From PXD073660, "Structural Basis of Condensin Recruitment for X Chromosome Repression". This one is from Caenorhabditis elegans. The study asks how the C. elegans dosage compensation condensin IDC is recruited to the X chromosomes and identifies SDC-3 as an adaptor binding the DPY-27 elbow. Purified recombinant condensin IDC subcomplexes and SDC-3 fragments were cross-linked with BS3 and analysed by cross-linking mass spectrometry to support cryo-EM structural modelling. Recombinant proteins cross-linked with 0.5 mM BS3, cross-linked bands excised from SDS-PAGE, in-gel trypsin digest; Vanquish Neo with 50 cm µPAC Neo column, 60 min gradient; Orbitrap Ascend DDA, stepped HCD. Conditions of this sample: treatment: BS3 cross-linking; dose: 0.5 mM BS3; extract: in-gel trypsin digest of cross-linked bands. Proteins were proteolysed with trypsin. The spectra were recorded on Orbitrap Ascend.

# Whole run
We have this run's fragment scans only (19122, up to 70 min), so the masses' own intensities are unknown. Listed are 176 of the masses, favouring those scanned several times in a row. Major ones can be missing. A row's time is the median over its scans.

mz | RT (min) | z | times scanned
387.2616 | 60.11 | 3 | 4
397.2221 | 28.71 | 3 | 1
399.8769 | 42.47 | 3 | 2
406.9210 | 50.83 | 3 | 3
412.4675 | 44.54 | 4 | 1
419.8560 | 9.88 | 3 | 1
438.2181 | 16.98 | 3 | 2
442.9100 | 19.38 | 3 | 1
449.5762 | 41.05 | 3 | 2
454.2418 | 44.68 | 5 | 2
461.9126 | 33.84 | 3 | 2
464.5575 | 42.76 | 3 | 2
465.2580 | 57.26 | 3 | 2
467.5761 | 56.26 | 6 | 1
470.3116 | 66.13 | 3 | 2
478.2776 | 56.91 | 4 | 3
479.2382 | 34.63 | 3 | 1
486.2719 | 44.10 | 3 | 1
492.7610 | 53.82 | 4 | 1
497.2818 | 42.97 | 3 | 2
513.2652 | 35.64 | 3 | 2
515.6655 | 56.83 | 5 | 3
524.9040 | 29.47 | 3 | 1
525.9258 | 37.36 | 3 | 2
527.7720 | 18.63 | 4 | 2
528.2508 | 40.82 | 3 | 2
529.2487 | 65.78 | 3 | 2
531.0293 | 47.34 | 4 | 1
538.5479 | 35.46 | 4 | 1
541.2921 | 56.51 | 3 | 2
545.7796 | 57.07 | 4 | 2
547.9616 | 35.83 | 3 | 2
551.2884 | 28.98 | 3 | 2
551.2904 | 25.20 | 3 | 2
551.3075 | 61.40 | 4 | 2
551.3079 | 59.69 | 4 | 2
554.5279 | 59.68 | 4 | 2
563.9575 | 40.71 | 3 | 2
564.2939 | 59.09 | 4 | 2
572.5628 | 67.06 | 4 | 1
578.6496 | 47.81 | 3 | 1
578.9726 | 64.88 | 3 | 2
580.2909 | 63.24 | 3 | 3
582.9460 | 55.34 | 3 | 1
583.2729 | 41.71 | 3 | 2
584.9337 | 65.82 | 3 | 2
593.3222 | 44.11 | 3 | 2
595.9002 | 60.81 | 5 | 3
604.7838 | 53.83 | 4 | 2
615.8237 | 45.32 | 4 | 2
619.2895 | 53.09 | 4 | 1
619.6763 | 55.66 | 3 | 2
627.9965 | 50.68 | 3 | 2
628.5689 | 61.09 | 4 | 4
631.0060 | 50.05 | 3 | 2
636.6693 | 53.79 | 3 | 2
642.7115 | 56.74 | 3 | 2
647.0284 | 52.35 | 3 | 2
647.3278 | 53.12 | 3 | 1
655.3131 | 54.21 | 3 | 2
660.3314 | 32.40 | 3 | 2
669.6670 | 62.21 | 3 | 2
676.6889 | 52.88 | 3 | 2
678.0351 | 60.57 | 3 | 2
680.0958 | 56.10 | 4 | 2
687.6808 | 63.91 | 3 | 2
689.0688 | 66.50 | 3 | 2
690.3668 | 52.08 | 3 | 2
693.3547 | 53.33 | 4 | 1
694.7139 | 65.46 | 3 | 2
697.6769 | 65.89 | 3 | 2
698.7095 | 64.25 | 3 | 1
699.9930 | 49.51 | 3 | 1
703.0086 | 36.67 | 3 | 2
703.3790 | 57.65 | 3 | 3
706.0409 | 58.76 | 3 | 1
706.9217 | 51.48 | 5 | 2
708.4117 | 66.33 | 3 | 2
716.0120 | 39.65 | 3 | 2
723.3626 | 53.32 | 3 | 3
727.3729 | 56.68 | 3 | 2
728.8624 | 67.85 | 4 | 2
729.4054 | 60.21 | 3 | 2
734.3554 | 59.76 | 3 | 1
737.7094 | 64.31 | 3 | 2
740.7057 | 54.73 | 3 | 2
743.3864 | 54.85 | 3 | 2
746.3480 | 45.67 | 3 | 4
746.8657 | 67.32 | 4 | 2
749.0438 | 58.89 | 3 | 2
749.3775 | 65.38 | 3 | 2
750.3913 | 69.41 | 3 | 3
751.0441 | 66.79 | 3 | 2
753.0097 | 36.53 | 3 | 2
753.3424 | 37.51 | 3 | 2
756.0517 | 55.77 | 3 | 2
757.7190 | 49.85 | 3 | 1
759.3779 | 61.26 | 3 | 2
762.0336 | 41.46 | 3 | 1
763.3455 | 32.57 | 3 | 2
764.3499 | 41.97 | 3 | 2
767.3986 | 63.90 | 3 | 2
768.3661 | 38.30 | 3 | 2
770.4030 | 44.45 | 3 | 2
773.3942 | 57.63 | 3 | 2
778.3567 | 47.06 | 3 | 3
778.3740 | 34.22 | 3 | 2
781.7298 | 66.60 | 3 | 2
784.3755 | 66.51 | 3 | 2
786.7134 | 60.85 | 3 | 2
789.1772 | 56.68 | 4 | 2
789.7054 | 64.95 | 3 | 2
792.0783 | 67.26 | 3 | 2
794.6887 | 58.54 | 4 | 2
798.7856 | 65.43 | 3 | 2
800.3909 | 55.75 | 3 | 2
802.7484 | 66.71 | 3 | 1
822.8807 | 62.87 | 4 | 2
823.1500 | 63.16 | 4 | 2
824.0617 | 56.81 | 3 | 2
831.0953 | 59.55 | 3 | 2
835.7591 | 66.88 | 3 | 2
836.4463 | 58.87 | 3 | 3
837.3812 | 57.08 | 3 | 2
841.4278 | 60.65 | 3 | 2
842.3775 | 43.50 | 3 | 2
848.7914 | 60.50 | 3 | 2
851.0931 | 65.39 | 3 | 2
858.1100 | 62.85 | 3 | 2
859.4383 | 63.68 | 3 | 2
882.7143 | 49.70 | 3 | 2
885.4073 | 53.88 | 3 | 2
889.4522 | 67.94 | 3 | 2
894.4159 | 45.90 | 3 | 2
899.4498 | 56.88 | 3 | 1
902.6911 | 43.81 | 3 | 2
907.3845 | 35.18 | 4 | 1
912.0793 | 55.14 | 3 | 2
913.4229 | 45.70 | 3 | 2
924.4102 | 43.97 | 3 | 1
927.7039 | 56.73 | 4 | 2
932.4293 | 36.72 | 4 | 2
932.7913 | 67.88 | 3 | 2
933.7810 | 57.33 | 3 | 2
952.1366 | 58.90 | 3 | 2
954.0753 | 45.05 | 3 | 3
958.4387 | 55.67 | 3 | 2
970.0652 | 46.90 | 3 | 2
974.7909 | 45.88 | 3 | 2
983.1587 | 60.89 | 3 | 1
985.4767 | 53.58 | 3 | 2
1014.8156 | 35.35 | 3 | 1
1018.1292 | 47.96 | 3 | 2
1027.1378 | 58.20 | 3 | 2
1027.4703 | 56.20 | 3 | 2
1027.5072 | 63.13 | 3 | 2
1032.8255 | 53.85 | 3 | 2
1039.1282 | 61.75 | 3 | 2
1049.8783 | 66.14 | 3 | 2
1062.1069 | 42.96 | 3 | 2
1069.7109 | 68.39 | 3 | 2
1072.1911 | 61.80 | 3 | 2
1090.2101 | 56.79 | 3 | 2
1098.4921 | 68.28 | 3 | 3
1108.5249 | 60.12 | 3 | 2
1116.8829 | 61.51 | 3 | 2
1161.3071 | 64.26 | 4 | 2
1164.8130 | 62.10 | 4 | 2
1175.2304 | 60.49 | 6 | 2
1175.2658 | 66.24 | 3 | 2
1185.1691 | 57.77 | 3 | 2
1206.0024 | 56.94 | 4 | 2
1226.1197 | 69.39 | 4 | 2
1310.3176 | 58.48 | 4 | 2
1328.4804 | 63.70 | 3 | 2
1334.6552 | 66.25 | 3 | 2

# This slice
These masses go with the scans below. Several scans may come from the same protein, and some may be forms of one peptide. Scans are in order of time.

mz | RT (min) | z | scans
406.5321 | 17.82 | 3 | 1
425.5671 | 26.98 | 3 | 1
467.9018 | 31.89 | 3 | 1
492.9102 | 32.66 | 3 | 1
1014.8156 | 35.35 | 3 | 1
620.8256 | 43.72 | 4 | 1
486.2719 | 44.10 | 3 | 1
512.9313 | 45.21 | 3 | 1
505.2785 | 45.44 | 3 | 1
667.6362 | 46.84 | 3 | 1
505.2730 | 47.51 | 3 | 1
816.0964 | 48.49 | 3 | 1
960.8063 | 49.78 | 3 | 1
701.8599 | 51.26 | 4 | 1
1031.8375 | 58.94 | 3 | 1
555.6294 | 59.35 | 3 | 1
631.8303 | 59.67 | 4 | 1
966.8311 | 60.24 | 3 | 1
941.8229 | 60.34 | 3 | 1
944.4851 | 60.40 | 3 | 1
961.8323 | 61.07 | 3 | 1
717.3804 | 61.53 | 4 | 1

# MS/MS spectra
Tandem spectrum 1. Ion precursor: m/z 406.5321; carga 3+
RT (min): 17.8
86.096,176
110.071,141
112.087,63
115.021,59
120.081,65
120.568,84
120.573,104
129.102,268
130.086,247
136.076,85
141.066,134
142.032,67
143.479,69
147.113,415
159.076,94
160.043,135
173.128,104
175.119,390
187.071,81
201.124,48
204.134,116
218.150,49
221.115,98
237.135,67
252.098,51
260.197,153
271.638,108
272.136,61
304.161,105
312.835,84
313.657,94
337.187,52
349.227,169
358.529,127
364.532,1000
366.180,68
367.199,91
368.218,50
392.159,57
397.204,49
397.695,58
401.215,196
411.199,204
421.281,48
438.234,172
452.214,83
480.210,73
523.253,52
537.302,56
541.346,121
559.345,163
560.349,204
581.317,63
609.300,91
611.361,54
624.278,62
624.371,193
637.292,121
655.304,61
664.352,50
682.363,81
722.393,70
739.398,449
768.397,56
Peptide: unknown

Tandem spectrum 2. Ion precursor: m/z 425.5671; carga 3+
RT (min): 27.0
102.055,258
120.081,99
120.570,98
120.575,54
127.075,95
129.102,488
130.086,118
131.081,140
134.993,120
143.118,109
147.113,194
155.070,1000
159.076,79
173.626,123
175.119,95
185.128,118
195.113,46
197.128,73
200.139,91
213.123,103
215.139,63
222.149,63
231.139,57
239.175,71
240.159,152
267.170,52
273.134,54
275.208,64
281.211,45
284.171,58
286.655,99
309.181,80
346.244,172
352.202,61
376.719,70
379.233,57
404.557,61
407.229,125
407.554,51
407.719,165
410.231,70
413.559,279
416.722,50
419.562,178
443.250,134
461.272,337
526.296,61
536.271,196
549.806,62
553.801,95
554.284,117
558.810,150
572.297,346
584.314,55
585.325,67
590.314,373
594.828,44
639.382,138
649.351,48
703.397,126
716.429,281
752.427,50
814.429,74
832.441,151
Peptide: KLSNEIEK(+58.01)QK
Confidence: speculative
Alternative assignments: none in contention
Protein: BRCT domain-containing protein (C01G10.1, Q93161), if the peptide is right
Assigned peaks:
102.055,258 (E immonium)
120.081,99 (n/a)
120.570,98 (n/a)
120.575,54 (n/a)
127.075,95 (n/a)
129.102,488 (y1-H2O)
130.086,118 (y1-NH3)
131.081,140 (n/a)
134.993,120 (n/a)
143.118,109 (n/a)
147.113,194 (y1)
155.070,1000 (n/a)
159.076,79 (n/a)
173.626,123 (n/a)
175.119,95 (n/a)
185.128,118 (n/a)
195.113,46 (n/a)
197.128,73 (n/a)
200.139,91 (n/a)
213.123,103 (n/a)
215.139,63 (n/a)
222.149,63 (n/a)
231.139,57 (y3++)
239.175,71 (n/a)
240.159,152 (n/a)
267.170,52 (n/a)
273.134,54 (n/a)
275.208,64 (n/a)
281.211,45 (n/a)
284.171,58 (n/a)
286.655,99 (b5++)
309.181,80 (n/a)
346.244,172 (n/a)
352.202,61 (y5++)
376.719,70 (n/a)
379.233,57 (n/a)
404.557,61 (n/a)
407.229,125 (n/a)
407.554,51 (n/a)
407.719,165 (b7++)
410.231,70 (n/a)
413.559,279 (n/a)
416.722,50 (y6++)
419.562,178 (precursor-H2O+++)
443.250,134 (n/a)
461.272,337 (y3)
526.296,61 (n/a)
536.271,196 (n/a)
549.806,62 (n/a)
553.801,95 (n/a)
554.284,117 (n/a)
558.810,150 (n/a)
572.297,346 (b5)
584.314,55 (n/a)
585.325,67 (n/a)
590.314,373 (y4)
594.828,44 (n/a)
639.382,138 (n/a)
649.351,48 (n/a)
703.397,126 (y5)
716.429,281 (n/a)
752.427,50 (n/a)
814.429,74 (b7)
832.441,151 (y6)

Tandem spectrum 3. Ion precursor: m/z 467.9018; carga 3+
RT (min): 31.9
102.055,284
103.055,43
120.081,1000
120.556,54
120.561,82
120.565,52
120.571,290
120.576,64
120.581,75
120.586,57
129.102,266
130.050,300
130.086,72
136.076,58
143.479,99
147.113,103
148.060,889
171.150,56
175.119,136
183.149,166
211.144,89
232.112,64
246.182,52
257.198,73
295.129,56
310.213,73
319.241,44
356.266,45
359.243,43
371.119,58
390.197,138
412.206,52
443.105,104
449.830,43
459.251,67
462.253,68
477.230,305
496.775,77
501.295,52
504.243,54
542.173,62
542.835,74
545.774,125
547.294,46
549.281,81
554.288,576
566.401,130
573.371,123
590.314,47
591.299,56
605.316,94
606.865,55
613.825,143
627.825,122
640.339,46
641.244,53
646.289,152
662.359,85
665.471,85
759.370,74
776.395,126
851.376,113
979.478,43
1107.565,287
Peptide: KKPIVVD(-18.01)DDDFE
Confidence: speculative
Alternative assignments: KKPIVVDD(-18.01)DDFE (speculative); KKPIVVDDD(-18.01)DFE (speculative); KKPIVVDDDD(-18.01)FE (speculative)
The site of the modification is ambiguous.
Protein: Mitotic chromosome and X-chromosome-associated protein mix-1 (mix-1, Q09591)
Assigned peaks for the leading candidate:
102.055,284 (E immonium)
103.055,43 (n/a)
120.081,1000 (F immonium)
120.556,54 (n/a)
120.561,82 (n/a)
120.565,52 (n/a)
120.571,290 (n/a)
120.576,64 (n/a)
120.581,75 (n/a)
120.586,57 (n/a)
129.102,266 (b2++)
130.050,300 (y1-H2O)
130.086,72 (n/a)
136.076,58 (n/a)
143.479,99 (n/a)
147.113,103 (n/a)
148.060,889 (y1)
171.150,56 (n/a)
175.119,136 (n/a)
183.149,166 (internal-PI-CO)
211.144,89 (internal-PI)
232.112,64 (n/a)
246.182,52 (n/a)
257.198,73 (b2)
295.129,56 (y2)
310.213,73 (internal-PIV)
319.241,44 (n/a)
356.266,45 (n/a)
359.243,43 (n/a)
371.119,58 (n/a)
390.197,138 (n/a)
412.206,52 (n/a)
443.105,104 (internal-D(-18.01)DDD)
449.830,43 (n/a)
459.251,67 (n/a)
462.253,68 (n/a)
477.230,305 (n/a)
496.775,77 (b9++)
501.295,52 (n/a)
504.243,54 (n/a)
542.173,62 (n/a)
542.835,74 (n/a)
545.774,125 (b10-NH3++)
547.294,46 (n/a)
549.281,81 (n/a)
554.288,576 (b10++)
566.401,130 (b5)
573.371,123 (n/a)
590.314,47 (n/a)
591.299,56 (n/a)
605.316,94 (n/a)
606.865,55 (n/a)
613.825,143 (n/a)
627.825,122 (b11++)
640.339,46 (n/a)
641.244,53 (n/a)
646.289,152 (n/a)
662.359,85 (n/a)
665.471,85 (b6)
759.370,74 (n/a)
776.395,126 (n/a)
851.376,113 (n/a)
979.478,43 (n/a)
1107.565,287 (b10)

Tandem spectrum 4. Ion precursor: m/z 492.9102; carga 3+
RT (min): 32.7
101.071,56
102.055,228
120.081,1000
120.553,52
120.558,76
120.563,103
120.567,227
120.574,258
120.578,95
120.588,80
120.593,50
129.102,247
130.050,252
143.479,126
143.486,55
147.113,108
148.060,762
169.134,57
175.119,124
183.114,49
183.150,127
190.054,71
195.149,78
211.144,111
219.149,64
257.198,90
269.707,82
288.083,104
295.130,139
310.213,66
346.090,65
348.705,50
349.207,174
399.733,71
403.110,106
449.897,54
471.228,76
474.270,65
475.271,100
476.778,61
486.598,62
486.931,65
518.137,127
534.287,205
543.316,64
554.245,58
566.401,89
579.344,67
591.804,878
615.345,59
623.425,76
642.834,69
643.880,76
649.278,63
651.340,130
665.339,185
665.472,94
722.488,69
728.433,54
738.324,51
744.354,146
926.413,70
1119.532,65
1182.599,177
Peptide: KKPIVVD(+57.02)DDDFE
Confidence: speculative
Alternative assignments: KKPIVVDD(+57.02)DDFE (speculative); KKPIVVDDD(+57.02)DFE (speculative)
The site of the modification is ambiguous.
Protein: Mitotic chromosome and X-chromosome-associated protein mix-1 (mix-1, Q09591), if the peptide is right
Assigned peaks for the leading candidate:
101.071,56 (n/a)
102.055,228 (E immonium)
120.081,1000 (F immonium)
120.553,52 (n/a)
120.558,76 (n/a)
120.563,103 (n/a)
120.567,227 (n/a)
120.574,258 (n/a)
120.578,95 (n/a)
120.588,80 (b2-NH3++)
120.593,50 (n/a)
129.102,247 (b2++)
130.050,252 (y1-H2O)
143.479,126 (n/a)
143.486,55 (n/a)
147.113,108 (n/a)
148.060,762 (y1)
169.134,57 (n/a)
175.119,124 (n/a)
183.114,49 (n/a)
183.150,127 (internal-PI-CO)
190.054,71 (n/a)
195.149,78 (n/a)
211.144,111 (internal-PI)
219.149,64 (n/a)
257.198,90 (b2)
269.707,82 (n/a)
288.083,104 (internal-D(+57.02)D)
295.130,139 (y2)
310.213,66 (internal-PIV)
346.090,65 (internal-DDD)
348.705,50 (n/a)
349.207,174 (n/a)
399.733,71 (n/a)
403.110,106 (internal-D(+57.02)DD)
449.897,54 (n/a)
471.228,76 (n/a)
474.270,65 (n/a)
475.271,100 (n/a)
476.778,61 (b8++)
486.598,62 (n/a)
486.931,65 (n/a)
518.137,127 (internal-D(+57.02)DDD)
534.287,205 (b9++)
543.316,64 (n/a)
554.245,58 (n/a)
566.401,89 (b5)
579.344,67 (n/a)
591.804,878 (b10++)
615.345,59 (n/a)
623.425,76 (n/a)
642.834,69 (n/a)
643.880,76 (n/a)
649.278,63 (n/a)
651.340,130 (n/a)
665.339,185 (b11++)
665.472,94 (b6)
722.488,69 (n/a)
728.433,54 (n/a)
738.324,51 (n/a)
744.354,146 (n/a)
926.413,70 (n/a)
1119.532,65 (n/a)
1182.599,177 (b10)

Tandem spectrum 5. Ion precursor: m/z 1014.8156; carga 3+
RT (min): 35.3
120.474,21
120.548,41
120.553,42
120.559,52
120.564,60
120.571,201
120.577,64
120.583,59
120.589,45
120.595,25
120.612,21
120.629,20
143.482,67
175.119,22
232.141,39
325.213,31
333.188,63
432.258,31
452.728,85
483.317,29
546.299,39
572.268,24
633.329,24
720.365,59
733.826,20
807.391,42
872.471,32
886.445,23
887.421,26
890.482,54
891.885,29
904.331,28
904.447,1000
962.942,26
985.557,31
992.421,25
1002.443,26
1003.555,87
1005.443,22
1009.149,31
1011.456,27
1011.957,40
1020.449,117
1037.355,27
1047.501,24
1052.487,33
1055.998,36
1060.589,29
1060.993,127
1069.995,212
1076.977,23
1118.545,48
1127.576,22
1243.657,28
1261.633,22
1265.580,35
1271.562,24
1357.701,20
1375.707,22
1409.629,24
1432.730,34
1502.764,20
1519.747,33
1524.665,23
Peptide: unidentified

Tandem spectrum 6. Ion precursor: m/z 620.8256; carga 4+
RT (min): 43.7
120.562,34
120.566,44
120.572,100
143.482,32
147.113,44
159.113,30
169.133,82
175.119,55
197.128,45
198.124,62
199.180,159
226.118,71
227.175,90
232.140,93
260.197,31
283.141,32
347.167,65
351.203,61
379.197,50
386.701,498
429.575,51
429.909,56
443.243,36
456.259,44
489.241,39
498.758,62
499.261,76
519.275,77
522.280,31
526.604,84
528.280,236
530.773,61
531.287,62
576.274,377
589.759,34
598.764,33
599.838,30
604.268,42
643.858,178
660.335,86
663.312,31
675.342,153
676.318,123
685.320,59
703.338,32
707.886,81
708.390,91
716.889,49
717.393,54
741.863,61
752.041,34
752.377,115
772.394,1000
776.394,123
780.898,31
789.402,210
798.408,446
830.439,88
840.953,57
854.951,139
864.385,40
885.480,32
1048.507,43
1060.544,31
Peptide: unassigned

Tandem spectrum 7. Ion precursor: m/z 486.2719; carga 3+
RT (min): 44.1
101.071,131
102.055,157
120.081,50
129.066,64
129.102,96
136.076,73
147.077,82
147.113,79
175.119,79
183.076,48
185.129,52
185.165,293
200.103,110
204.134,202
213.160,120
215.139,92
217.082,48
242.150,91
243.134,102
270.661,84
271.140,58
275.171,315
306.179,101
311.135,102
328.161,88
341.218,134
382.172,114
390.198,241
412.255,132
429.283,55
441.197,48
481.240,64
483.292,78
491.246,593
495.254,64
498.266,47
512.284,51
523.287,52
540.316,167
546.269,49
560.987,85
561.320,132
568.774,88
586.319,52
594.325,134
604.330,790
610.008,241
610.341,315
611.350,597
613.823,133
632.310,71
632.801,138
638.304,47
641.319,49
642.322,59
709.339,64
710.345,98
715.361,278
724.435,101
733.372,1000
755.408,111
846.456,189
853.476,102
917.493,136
Peptide: VLQAQALELTDAGK
Confidence: firm
Alternative assignments: none in contention
Protein: Mitotic chromosome and X-chromosome-associated protein mix-1 (mix-1, Q09591)
Assigned peaks:
101.071,131 (Q immonium)
102.055,157 (E immonium)
120.081,50 (n/a)
129.066,64 (internal-AG)
129.102,96 (y1-H2O)
136.076,73 (n/a)
147.077,82 (n/a)
147.113,79 (y1)
175.119,79 (n/a)
183.076,48 (n/a)
185.129,52 (internal-AL)
185.165,293 (a2)
200.103,110 (internal-QA)
204.134,202 (y2)
213.160,120 (b2)
215.139,92 (internal-LT)
217.082,48 (internal-TD)
242.150,91 (internal-LQ)
243.134,102 (internal-LE)
270.661,84 (n/a)
271.140,58 (internal-AQA)
275.171,315 (y3)
306.179,101 (n/a)
311.135,102 (n/a)
328.161,88 (internal-QAQ)
341.218,134 (b3)
382.172,114 (n/a)
390.198,241 (y4)
412.255,132 (b4)
429.283,55 (n/a)
441.197,48 (n/a)
481.240,64 (n/a)
483.292,78 (n/a)
491.246,593 (y5)
495.254,64 (n/a)
498.266,47 (n/a)
512.284,51 (n/a)
523.287,52 (n/a)
540.316,167 (b5)
546.269,49 (n/a)
560.987,85 (n/a)
561.320,132 (n/a)
568.774,88 (n/a)
586.319,52 (y6-H2O)
594.325,134 (b6-NH3)
604.330,790 (y6)
610.008,241 (n/a)
610.341,315 (n/a)
611.350,597 (b6)
613.823,133 (y12-H2O++)
632.310,71 (n/a)
632.801,138 (n/a)
638.304,47 (n/a)
641.319,49 (n/a)
642.322,59 (n/a)
709.339,64 (n/a)
710.345,98 (n/a)
715.361,278 (y7-H2O)
724.435,101 (b7)
733.372,1000 (y7)
755.408,111 (n/a)
846.456,189 (y8)
853.476,102 (b8)
917.493,136 (y9)

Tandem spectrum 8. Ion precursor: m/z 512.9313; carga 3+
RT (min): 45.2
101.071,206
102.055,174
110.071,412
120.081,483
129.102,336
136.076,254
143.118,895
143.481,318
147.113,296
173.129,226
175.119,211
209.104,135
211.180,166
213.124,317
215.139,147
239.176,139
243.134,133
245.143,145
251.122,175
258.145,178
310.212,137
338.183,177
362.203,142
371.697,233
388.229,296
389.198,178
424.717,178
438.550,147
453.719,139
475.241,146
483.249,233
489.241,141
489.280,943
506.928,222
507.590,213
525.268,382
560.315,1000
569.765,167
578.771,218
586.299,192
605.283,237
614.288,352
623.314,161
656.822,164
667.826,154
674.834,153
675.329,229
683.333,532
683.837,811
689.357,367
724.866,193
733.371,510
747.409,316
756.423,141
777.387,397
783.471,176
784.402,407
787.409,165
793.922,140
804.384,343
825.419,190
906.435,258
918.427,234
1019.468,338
Peptide: not identified

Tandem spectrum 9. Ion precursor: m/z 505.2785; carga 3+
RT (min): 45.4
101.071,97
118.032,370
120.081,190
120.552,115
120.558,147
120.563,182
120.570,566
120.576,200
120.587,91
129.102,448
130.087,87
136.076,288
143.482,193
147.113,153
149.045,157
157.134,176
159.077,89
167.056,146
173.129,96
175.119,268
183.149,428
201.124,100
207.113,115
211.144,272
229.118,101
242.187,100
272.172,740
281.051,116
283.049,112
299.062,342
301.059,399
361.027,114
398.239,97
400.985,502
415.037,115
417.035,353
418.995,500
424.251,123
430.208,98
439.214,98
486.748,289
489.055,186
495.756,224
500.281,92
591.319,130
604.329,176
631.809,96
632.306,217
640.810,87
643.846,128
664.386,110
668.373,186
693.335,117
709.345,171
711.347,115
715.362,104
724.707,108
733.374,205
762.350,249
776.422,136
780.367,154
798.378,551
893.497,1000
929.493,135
Peptide: (+57.02)-VLQAQALELTDAGK
Confidence: speculative
Alternative assignments: none in contention
Protein: Mitotic chromosome and X-chromosome-associated protein mix-1 (mix-1, Q09591), if the peptide is right
Assigned peaks:
101.071,97 (Q immonium)
118.032,370 (n/a)
120.081,190 (n/a)
120.552,115 (n/a)
120.558,147 (n/a)
120.563,182 (n/a)
120.570,566 (n/a)
120.576,200 (n/a)
120.587,91 (n/a)
129.102,448 (a1)
130.087,87 (y1-NH3)
136.076,288 (n/a)
143.482,193 (n/a)
147.113,153 (y1)
149.045,157 (n/a)
157.134,176 (n/a)
159.077,89 (n/a)
167.056,146 (n/a)
173.129,96 (n/a)
175.119,268 (n/a)
183.149,428 (n/a)
201.124,100 (n/a)
207.113,115 (n/a)
211.144,272 (n/a)
229.118,101 (n/a)
242.187,100 (a2)
272.172,740 (n/a)
281.051,116 (n/a)
283.049,112 (n/a)
299.062,342 (n/a)
301.059,399 (n/a)
361.027,114 (n/a)
398.239,97 (b3)
400.985,502 (n/a)
415.037,115 (n/a)
417.035,353 (n/a)
418.995,500 (n/a)
424.251,123 (n/a)
430.208,98 (n/a)
439.214,98 (n/a)
486.748,289 (n/a)
489.055,186 (n/a)
495.756,224 (n/a)
500.281,92 (n/a)
591.319,130 (n/a)
604.329,176 (y6)
631.809,96 (n/a)
632.306,217 (n/a)
640.810,87 (n/a)
643.846,128 (n/a)
664.386,110 (n/a)
668.373,186 (b6)
693.335,117 (n/a)
709.345,171 (n/a)
711.347,115 (n/a)
715.362,104 (y7-H2O)
724.707,108 (n/a)
733.374,205 (y7)
762.350,249 (n/a)
776.422,136 (n/a)
780.367,154 (n/a)
798.378,551 (n/a)
893.497,1000 (n/a)
929.493,135 (n/a)

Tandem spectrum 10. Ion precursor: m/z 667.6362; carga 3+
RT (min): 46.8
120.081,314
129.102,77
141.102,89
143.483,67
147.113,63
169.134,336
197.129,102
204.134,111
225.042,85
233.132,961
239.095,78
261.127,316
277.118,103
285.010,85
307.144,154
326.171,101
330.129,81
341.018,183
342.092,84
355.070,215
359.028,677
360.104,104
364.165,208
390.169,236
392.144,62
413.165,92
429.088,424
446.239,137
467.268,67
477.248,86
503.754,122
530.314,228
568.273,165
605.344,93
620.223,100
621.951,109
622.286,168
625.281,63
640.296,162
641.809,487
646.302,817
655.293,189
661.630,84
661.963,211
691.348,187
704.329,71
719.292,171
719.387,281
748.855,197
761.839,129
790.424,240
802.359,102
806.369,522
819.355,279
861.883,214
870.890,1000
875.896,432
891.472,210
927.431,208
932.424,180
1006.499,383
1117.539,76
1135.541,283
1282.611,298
Peptide: none found

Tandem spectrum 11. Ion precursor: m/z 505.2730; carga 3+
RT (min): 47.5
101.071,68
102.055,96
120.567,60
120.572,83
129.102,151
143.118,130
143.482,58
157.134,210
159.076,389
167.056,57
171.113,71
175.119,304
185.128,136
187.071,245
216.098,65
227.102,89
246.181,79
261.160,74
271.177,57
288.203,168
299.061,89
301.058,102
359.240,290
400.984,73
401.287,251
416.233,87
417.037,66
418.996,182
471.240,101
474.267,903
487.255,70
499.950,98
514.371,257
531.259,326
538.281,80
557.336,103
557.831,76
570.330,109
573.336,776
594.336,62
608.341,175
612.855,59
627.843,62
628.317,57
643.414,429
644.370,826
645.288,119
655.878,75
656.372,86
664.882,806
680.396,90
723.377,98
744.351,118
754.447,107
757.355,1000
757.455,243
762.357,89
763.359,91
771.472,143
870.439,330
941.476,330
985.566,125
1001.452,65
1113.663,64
Peptide: unknown

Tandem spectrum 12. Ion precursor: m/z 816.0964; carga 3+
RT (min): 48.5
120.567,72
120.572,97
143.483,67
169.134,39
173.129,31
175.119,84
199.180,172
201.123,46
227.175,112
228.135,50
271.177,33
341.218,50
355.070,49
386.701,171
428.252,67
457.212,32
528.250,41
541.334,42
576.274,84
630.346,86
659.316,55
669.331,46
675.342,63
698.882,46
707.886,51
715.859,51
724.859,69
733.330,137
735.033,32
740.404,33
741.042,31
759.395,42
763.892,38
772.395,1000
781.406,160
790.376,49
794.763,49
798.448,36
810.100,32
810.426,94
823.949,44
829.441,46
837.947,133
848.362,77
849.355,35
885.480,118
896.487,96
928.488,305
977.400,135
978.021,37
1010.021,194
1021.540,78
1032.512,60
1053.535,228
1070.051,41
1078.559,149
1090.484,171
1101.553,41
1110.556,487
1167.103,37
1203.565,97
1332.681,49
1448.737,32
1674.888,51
Peptide: LIETSMPT(-18.01)VLSM(+15.99)LFNTEPLRR
Confidence: speculative
Alternative assignments: LIETSMPTVLS(-18.01)M(+15.99)LFNTEPLRR (speculative)
The site of the modification is ambiguous.
Protein: Sex determination and dosage compensation protein sdc-2 (sdc-2, G5EBL3), if the peptide is right
Assigned peaks for the leading candidate:
120.567,72 (n/a)
120.572,97 (n/a)
143.483,67 (n/a)
169.134,39 (n/a)
173.129,31 (n/a)
175.119,84 (y1)
199.180,172 (a2)
201.123,46 (n/a)
227.175,112 (b2)
228.135,50 (n/a)
271.177,33 (n/a)
341.218,50 (n/a)
355.070,49 (n/a)
386.701,171 (n/a)
428.252,67 (n/a)
457.212,32 (n/a)
528.250,41 (n/a)
541.334,42 (n/a)
576.274,84 (n/a)
630.346,86 (n/a)
659.316,55 (n/a)
669.331,46 (n/a)
675.342,63 (b6)
698.882,46 (n/a)
707.886,51 (n/a)
715.859,51 (n/a)
724.859,69 (n/a)
733.330,137 (n/a)
735.033,32 (n/a)
740.404,33 (n/a)
741.042,31 (n/a)
759.395,42 (n/a)
763.892,38 (n/a)
772.395,1000 (b7)
781.406,160 (n/a)
790.376,49 (n/a)
794.763,49 (precursor-CH4SO+++)
798.448,36 (n/a)
810.100,32 (precursor-H2O+++)
810.426,94 (precursor-NH3+++)
823.949,44 (n/a)
829.441,46 (y14-NH3++)
837.947,133 (y14++)
848.362,77 (n/a)
849.355,35 (n/a)
885.480,118 (y7)
896.487,96 (n/a)
928.488,305 (n/a)
977.400,135 (n/a)
978.021,37 (n/a)
1010.021,194 (n/a)
1021.540,78 (n/a)
1032.512,60 (n/a)
1053.535,228 (n/a)
1070.051,41 (n/a)
1078.559,149 (y19-CH4SO++)
1090.484,171 (n/a)
1101.553,41 (y19-H2O++)
1110.556,487 (y19++)
1167.103,37 (y20++)
1203.565,97 (n/a)
1332.681,49 (n/a)
1448.737,32 (n/a)
1674.888,51 (y14)

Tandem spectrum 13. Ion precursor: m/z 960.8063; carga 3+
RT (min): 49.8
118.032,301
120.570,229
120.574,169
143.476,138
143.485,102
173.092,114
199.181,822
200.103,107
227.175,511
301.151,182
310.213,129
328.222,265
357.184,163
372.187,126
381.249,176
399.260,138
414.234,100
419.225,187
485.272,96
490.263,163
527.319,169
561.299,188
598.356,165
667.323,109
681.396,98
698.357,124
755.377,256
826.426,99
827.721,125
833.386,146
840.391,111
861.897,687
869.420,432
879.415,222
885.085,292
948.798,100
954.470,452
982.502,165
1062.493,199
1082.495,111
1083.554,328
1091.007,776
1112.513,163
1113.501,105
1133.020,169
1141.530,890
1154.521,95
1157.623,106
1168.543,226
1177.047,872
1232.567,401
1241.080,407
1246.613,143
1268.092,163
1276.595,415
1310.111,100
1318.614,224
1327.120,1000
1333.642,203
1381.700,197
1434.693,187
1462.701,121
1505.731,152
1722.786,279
Peptide: not identified

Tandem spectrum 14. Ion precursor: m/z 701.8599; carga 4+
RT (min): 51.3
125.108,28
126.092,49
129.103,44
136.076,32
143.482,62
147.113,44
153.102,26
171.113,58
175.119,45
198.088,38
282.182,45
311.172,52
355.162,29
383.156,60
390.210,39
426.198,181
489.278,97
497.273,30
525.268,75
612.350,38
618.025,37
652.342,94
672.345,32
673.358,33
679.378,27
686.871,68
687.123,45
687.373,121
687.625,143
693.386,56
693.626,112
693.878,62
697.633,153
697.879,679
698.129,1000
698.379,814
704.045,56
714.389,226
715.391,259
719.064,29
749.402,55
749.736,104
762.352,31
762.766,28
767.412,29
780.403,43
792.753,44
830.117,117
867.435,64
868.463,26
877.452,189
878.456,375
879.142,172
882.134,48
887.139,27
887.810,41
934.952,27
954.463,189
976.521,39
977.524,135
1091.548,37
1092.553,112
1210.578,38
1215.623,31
Peptide: not identified

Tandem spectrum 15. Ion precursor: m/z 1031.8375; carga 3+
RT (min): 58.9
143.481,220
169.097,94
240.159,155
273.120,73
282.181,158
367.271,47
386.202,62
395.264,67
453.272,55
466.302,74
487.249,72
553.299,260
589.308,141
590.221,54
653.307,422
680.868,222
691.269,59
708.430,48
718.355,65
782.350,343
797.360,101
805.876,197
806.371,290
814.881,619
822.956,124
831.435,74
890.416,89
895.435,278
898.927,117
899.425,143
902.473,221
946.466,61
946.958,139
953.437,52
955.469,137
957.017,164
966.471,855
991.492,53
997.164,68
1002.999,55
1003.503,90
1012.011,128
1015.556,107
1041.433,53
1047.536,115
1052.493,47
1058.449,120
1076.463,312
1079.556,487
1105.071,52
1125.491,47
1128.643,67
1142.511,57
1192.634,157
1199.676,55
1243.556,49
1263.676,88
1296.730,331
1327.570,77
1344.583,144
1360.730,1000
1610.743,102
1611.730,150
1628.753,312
Peptide: unidentified

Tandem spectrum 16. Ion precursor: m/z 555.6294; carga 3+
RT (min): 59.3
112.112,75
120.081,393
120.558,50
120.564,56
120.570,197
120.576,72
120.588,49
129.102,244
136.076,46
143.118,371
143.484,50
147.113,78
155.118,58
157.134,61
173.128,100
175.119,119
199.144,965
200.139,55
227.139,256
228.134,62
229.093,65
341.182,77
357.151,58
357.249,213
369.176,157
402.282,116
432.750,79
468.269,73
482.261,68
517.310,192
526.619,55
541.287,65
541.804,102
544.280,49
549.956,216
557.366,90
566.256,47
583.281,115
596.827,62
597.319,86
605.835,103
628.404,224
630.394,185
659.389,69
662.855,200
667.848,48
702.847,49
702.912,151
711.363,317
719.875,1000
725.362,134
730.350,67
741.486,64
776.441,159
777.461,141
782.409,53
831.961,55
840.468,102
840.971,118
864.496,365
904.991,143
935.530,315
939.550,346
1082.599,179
Peptide: (+26.02)-SLNNQFASFIDKVR
Confidence: tentative
Alternative assignments: none in contention
Protein: Keratin, type II cytoskeletal 1 (KRT1, P04264, Homo sapiens) (or a close relative), a common contaminant, if the peptide is right
Assigned peaks:
112.112,75 (n/a)
120.081,393 (F immonium)
120.558,50 (n/a)
120.564,56 (n/a)
120.570,197 (n/a)
120.576,72 (n/a)
120.588,49 (n/a)
129.102,244 (n/a)
136.076,46 (n/a)
143.118,371 (n/a)
143.484,50 (n/a)
147.113,78 (n/a)
155.118,58 (n/a)
157.134,61 (n/a)
173.128,100 (n/a)
175.119,119 (y1)
199.144,965 (a2)
200.139,55 (internal-LN-CO)
227.139,256 (b2)
228.134,62 (internal-LN)
229.093,65 (internal-NN)
341.182,77 (b3)
357.151,58 (internal-NNQ)
357.249,213 (n/a)
369.176,157 (n/a)
402.282,116 (y3)
432.750,79 (y7++)
468.269,73 (y8++)
482.261,68 (n/a)
517.310,192 (y4)
526.619,55 (n/a)
541.287,65 (n/a)
541.804,102 (y9++)
544.280,49 (n/a)
549.956,216 (precursor-NH3+++)
557.366,90 (n/a)
566.256,47 (b5-NH3)
583.281,115 (b5)
596.827,62 (y10-H2O++)
597.319,86 (y10-NH3++)
605.835,103 (y10++)
628.404,224 (n/a)
630.394,185 (y5)
659.389,69 (n/a)
662.855,200 (y11++)
667.848,48 (n/a)
702.847,49 (n/a)
702.912,151 (n/a)
711.363,317 (y12-NH3++)
719.875,1000 (y12++)
725.362,134 (n/a)
730.350,67 (b6)
741.486,64 (n/a)
776.441,159 (n/a)
777.461,141 (y6)
782.409,53 (n/a)
831.961,55 (n/a)
840.468,102 (n/a)
840.971,118 (n/a)
864.496,365 (y7)
904.991,143 (n/a)
935.530,315 (y8)
939.550,346 (n/a)
1082.599,179 (y9)

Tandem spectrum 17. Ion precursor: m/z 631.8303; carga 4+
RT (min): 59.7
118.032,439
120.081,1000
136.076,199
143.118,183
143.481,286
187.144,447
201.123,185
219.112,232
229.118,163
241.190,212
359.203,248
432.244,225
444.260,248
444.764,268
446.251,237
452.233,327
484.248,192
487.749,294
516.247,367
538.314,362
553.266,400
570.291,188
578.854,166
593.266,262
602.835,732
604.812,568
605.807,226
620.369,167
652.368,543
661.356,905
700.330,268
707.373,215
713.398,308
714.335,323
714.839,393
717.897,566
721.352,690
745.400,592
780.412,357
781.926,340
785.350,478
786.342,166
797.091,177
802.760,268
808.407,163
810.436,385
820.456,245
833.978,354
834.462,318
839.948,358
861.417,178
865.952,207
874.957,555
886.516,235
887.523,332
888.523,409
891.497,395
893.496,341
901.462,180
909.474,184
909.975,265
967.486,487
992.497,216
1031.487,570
Peptide: none found

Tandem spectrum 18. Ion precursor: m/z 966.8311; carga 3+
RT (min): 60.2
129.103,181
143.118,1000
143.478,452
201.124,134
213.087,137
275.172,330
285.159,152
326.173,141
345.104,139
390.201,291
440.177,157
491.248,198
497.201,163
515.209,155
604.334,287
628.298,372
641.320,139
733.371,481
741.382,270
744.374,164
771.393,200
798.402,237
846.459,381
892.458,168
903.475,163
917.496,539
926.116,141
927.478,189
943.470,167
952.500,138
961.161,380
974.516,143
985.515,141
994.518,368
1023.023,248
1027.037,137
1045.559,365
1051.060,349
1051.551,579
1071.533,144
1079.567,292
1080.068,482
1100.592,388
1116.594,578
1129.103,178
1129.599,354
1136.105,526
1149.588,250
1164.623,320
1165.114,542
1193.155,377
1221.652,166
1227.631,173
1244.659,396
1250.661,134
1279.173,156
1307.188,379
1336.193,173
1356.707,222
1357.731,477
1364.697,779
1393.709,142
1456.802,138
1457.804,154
Peptide: no peptide assigned

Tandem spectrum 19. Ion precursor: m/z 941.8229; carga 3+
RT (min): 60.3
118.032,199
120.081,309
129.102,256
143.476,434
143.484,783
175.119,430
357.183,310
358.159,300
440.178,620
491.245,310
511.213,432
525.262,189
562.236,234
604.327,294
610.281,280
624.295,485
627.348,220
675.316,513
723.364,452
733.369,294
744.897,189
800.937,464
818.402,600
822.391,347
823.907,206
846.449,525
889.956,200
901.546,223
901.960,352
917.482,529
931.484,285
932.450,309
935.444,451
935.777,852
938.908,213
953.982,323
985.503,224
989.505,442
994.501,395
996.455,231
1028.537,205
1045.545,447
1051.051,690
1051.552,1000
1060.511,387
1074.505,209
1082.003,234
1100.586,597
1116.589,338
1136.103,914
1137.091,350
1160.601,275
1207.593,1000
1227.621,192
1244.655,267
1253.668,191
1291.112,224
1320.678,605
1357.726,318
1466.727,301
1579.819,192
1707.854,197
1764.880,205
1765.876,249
Relative to scan 7, this peptide measures about 1366.65 Da heavier. Recurring here: that scan's y5, y6, y7, y8 and y9. Shifted by that mass: that scan's b2 to 1579.819 (b15 here), b3 to 1707.854 (b16 here).
Peptide: LN(-17.03)GGDIAVLC(+57.02)QDKVLQAQALELTDAGK
Confidence: fair
Alternative assignments: none in contention
Protein: Mitotic chromosome and X-chromosome-associated protein mix-1 (mix-1, Q09591), if the peptide is right
Assigned peaks:
118.032,199 (n/a)
120.081,309 (n/a)
129.102,256 (y1-H2O)
143.476,434 (n/a)
143.484,783 (n/a)
175.119,430 (n/a)
357.183,310 (n/a)
358.159,300 (n/a)
440.178,620 (b5)
491.245,310 (y5)
511.213,432 (n/a)
525.262,189 (n/a)
562.236,234 (n/a)
604.327,294 (y6)
610.281,280 (n/a)
624.295,485 (b7)
627.348,220 (n/a)
675.316,513 (n/a)
723.364,452 (b8)
733.369,294 (y7)
744.897,189 (n/a)
800.937,464 (n/a)
818.402,600 (n/a)
822.391,347 (n/a)
823.907,206 (n/a)
846.449,525 (y8)
889.956,200 (b17++)
901.546,223 (n/a)
901.960,352 (n/a)
917.482,529 (y9)
931.484,285 (n/a)
932.450,309 (n/a)
935.444,451 (n/a)
935.777,852 (n/a)
938.908,213 (n/a)
953.982,323 (b18++)
985.503,224 (y18-H2O++)
989.505,442 (b19++)
994.501,395 (y18++)
996.455,231 (n/a)
1028.537,205 (y10-NH3)
1045.545,447 (y10)
1051.051,690 (y19++)
1051.552,1000 (y19++ iso1)
1060.511,387 (n/a)
1074.505,209 (n/a)
1082.003,234 (n/a)
1100.586,597 (y20++)
1116.589,338 (y11)
1136.103,914 (y21++)
1137.091,350 (n/a)
1160.601,275 (n/a)
1207.593,1000 (n/a)
1227.621,192 (y12-NH3)
1244.655,267 (y12)
1253.668,191 (n/a)
1291.112,224 (n/a)
1320.678,605 (n/a)
1357.726,318 (y13)
1466.727,301 (b14)
1579.819,192 (b15)
1707.854,197 (b16)
1764.880,205 (n/a)
1765.876,249 (n/a)

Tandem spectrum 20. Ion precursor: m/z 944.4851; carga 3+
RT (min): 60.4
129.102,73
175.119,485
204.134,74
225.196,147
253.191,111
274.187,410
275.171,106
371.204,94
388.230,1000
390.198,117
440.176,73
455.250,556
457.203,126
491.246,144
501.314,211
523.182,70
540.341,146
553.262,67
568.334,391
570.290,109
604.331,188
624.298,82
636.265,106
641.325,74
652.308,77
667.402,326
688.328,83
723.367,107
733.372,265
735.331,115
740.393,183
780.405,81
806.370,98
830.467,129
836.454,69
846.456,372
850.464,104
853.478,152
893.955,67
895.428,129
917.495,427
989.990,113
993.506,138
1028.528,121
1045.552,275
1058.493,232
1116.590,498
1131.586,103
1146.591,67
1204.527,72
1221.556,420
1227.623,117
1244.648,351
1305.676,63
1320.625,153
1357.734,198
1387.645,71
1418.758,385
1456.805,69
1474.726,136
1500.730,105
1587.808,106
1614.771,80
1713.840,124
Compared with scan 7, the neutral mass is about 1374.64 Da heavier. Shared peaks include scan 7's y2, y3, y4, y5, y6, y7, y8 and y9. Moved by the same mass: that scan's b2 to 1587.808 (b15 here).
Peptide: LNGGDIAVLC(+47.98)QDKVLQAQALELTDAGK
Confidence: good
Alternative assignments: none in contention
Protein: Mitotic chromosome and X-chromosome-associated protein mix-1 (mix-1, Q09591)
Assigned peaks:
129.102,73 (y1-H2O)
175.119,485 (n/a)
204.134,74 (y2)
225.196,147 (n/a)
253.191,111 (n/a)
274.187,410 (n/a)
275.171,106 (y3)
371.204,94 (n/a)
388.230,1000 (n/a)
390.198,117 (y4)
440.176,73 (b5-NH3)
455.250,556 (n/a)
457.203,126 (b5)
491.246,144 (y5)
501.314,211 (n/a)
523.182,70 (internal-C(+47.98)QDK)
540.341,146 (n/a)
553.262,67 (b6-NH3)
568.334,391 (n/a)
570.290,109 (b6)
604.331,188 (y6)
624.298,82 (b7-NH3)
636.265,106 (n/a)
641.325,74 (b7)
652.308,77 (n/a)
667.402,326 (n/a)
688.328,83 (b13++)
723.367,107 (b8-NH3)
733.372,265 (y7)
735.331,115 (n/a)
740.393,183 (b8)
780.405,81 (n/a)
806.370,98 (n/a)
830.467,129 (n/a)
836.454,69 (b9-NH3)
846.456,372 (y8)
850.464,104 (y16++)
853.478,152 (b9)
893.955,67 (b17++)
895.428,129 (n/a)
917.495,427 (y9)
989.990,113 (y18++)
993.506,138 (b19++)
1028.528,121 (y10-NH3)
1045.552,275 (y10)
1058.493,232 (n/a)
1116.590,498 (y11)
1131.586,103 (y21++)
1146.591,67 (n/a)
1204.527,72 (n/a)
1221.556,420 (n/a)
1227.623,117 (y12-NH3)
1244.648,351 (y12)
1305.676,63 (n/a)
1320.625,153 (n/a)
1357.734,198 (y13)
1387.645,71 (n/a)
1418.758,385 (n/a)
1456.805,69 (y14)
1474.726,136 (b14)
1500.730,105 (n/a)
1587.808,106 (b15)
1614.771,80 (n/a)
1713.840,124 (n/a)

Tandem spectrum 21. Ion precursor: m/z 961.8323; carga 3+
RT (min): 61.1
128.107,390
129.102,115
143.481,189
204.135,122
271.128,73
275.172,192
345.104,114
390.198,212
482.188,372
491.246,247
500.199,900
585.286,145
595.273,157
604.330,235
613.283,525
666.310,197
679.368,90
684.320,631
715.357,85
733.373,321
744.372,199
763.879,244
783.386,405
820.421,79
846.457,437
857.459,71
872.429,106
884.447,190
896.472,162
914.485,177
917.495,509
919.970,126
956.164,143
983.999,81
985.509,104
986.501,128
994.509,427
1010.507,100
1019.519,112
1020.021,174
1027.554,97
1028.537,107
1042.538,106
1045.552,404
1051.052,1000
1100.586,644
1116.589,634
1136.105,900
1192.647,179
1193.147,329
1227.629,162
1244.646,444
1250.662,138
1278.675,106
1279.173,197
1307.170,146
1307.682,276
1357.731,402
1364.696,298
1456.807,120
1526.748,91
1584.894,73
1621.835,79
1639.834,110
Peptide: no peptide assigned

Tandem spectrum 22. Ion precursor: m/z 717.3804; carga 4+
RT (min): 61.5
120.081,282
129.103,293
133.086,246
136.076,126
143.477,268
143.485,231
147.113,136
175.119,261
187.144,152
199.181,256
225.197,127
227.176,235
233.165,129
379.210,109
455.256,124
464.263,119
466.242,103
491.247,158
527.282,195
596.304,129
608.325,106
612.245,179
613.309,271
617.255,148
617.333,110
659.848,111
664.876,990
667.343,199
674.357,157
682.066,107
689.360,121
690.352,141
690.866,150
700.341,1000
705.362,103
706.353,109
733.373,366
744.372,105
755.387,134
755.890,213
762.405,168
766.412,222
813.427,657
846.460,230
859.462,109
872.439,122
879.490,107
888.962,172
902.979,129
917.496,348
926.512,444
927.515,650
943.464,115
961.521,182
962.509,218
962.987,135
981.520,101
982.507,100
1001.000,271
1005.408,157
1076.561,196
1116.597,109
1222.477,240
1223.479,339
Peptide: (+26.02)-LNGGDIAVLC(+57.02)QDKVLQAQALELTDAGK
Confidence: speculative
Alternative assignments: none in contention
Protein: Mitotic chromosome and X-chromosome-associated protein mix-1 (mix-1, Q09591), if the peptide is right
Assigned peaks:
120.081,282 (n/a)
129.103,293 (y1-H2O)
133.086,246 (n/a)
136.076,126 (n/a)
143.477,268 (n/a)
143.485,231 (n/a)
147.113,136 (y1)
175.119,261 (n/a)
187.144,152 (n/a)
199.181,256 (n/a)
225.197,127 (n/a)
227.176,235 (n/a)
233.165,129 (n/a)
379.210,109 (n/a)
455.256,124 (n/a)
464.263,119 (n/a)
466.242,103 (n/a)
491.247,158 (y5)
527.282,195 (n/a)
596.304,129 (b6)
608.325,106 (n/a)
612.245,179 (n/a)
613.309,271 (n/a)
617.255,148 (n/a)
617.333,110 (n/a)
659.848,111 (n/a)
664.876,990 (n/a)
667.343,199 (b7)
674.357,157 (n/a)
682.066,107 (n/a)
689.360,121 (n/a)
690.352,141 (n/a)
690.866,150 (n/a)
700.341,1000 (n/a)
705.362,103 (n/a)
706.353,109 (n/a)
733.373,366 (y7)
744.372,105 (n/a)
755.387,134 (b14++)
755.890,213 (b14++ iso1)
762.405,168 (n/a)
766.412,222 (b8)
813.427,657 (n/a)
846.460,230 (y8)
859.462,109 (n/a)
872.439,122 (n/a)
879.490,107 (b9)
888.962,172 (n/a)
902.979,129 (b17-NH3++)
917.496,348 (y9)
926.512,444 (n/a)
927.515,650 (n/a)
943.464,115 (n/a)
961.521,182 (n/a)
962.509,218 (n/a)
962.987,135 (n/a)
981.520,101 (n/a)
982.507,100 (n/a)
1001.000,271 (n/a)
1005.408,157 (n/a)
1076.561,196 (n/a)
1116.597,109 (y11)
1222.477,240 (n/a)
1223.479,339 (n/a)

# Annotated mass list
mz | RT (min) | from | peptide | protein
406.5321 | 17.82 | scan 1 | unlabelled | -
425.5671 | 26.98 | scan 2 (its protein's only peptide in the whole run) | KLSNEIEK(+58.01)QK (only a guess) | C01G10.1, if the peptide is right (rests on one peptide)
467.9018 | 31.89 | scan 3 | KKPIVVD(-18.01)DDDFE (site uncertain) | mix-1
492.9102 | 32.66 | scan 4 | KKPIVVD(+57.02)DDDFE (only a guess) | mix-1, if the peptide is right
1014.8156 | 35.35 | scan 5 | unlabelled | -
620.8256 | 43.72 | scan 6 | unlabelled | -
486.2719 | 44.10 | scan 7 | VLQAQALELTDAGK | mix-1
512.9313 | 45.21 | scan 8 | unlabelled | -
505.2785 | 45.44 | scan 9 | (+57.02)-VLQAQALELTDAGK (only a guess) | mix-1, if the peptide is right
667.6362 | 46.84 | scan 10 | unlabelled | -
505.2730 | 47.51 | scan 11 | unlabelled | -
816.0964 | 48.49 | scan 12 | LIETSMPT(-18.01)VLSM(+15.99)LFNTEPLRR (only a guess) | sdc-2, if the peptide is right
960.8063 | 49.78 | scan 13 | unlabelled | -
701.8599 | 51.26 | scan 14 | unlabelled | -
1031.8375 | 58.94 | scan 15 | unlabelled | -
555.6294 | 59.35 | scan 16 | (+26.02)-SLNNQFASFIDKVR (uncertain) | KRT1 of Homo sapiens (or a close relative), a contaminant, if the peptide is right
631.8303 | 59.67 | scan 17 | unlabelled | -
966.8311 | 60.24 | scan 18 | unlabelled | -
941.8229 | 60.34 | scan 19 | LN(-17.03)GGDIAVLC(+57.02)QDKVLQAQALELTDAGK (uncertain) | mix-1, if the peptide is right
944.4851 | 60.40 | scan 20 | LNGGDIAVLC(+47.98)QDKVLQAQALELTDAGK | mix-1
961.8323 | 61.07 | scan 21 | unlabelled | -
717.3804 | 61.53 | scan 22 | (+26.02)-LNGGDIAVLC(+57.02)QDKVLQAQALELTDAGK (only a guess) | mix-1, if the peptide is right

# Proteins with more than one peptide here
- Scans 3, 7 and 20: 3 peptides of Mitotic chromosome and X-chromosome-associated protein mix-1 (mix-1, Q09591). These scans cover residues 1186-1212 and 1233-1244 of its 1244 residues. Scans 4, 9, 19 and 22 may belong here too.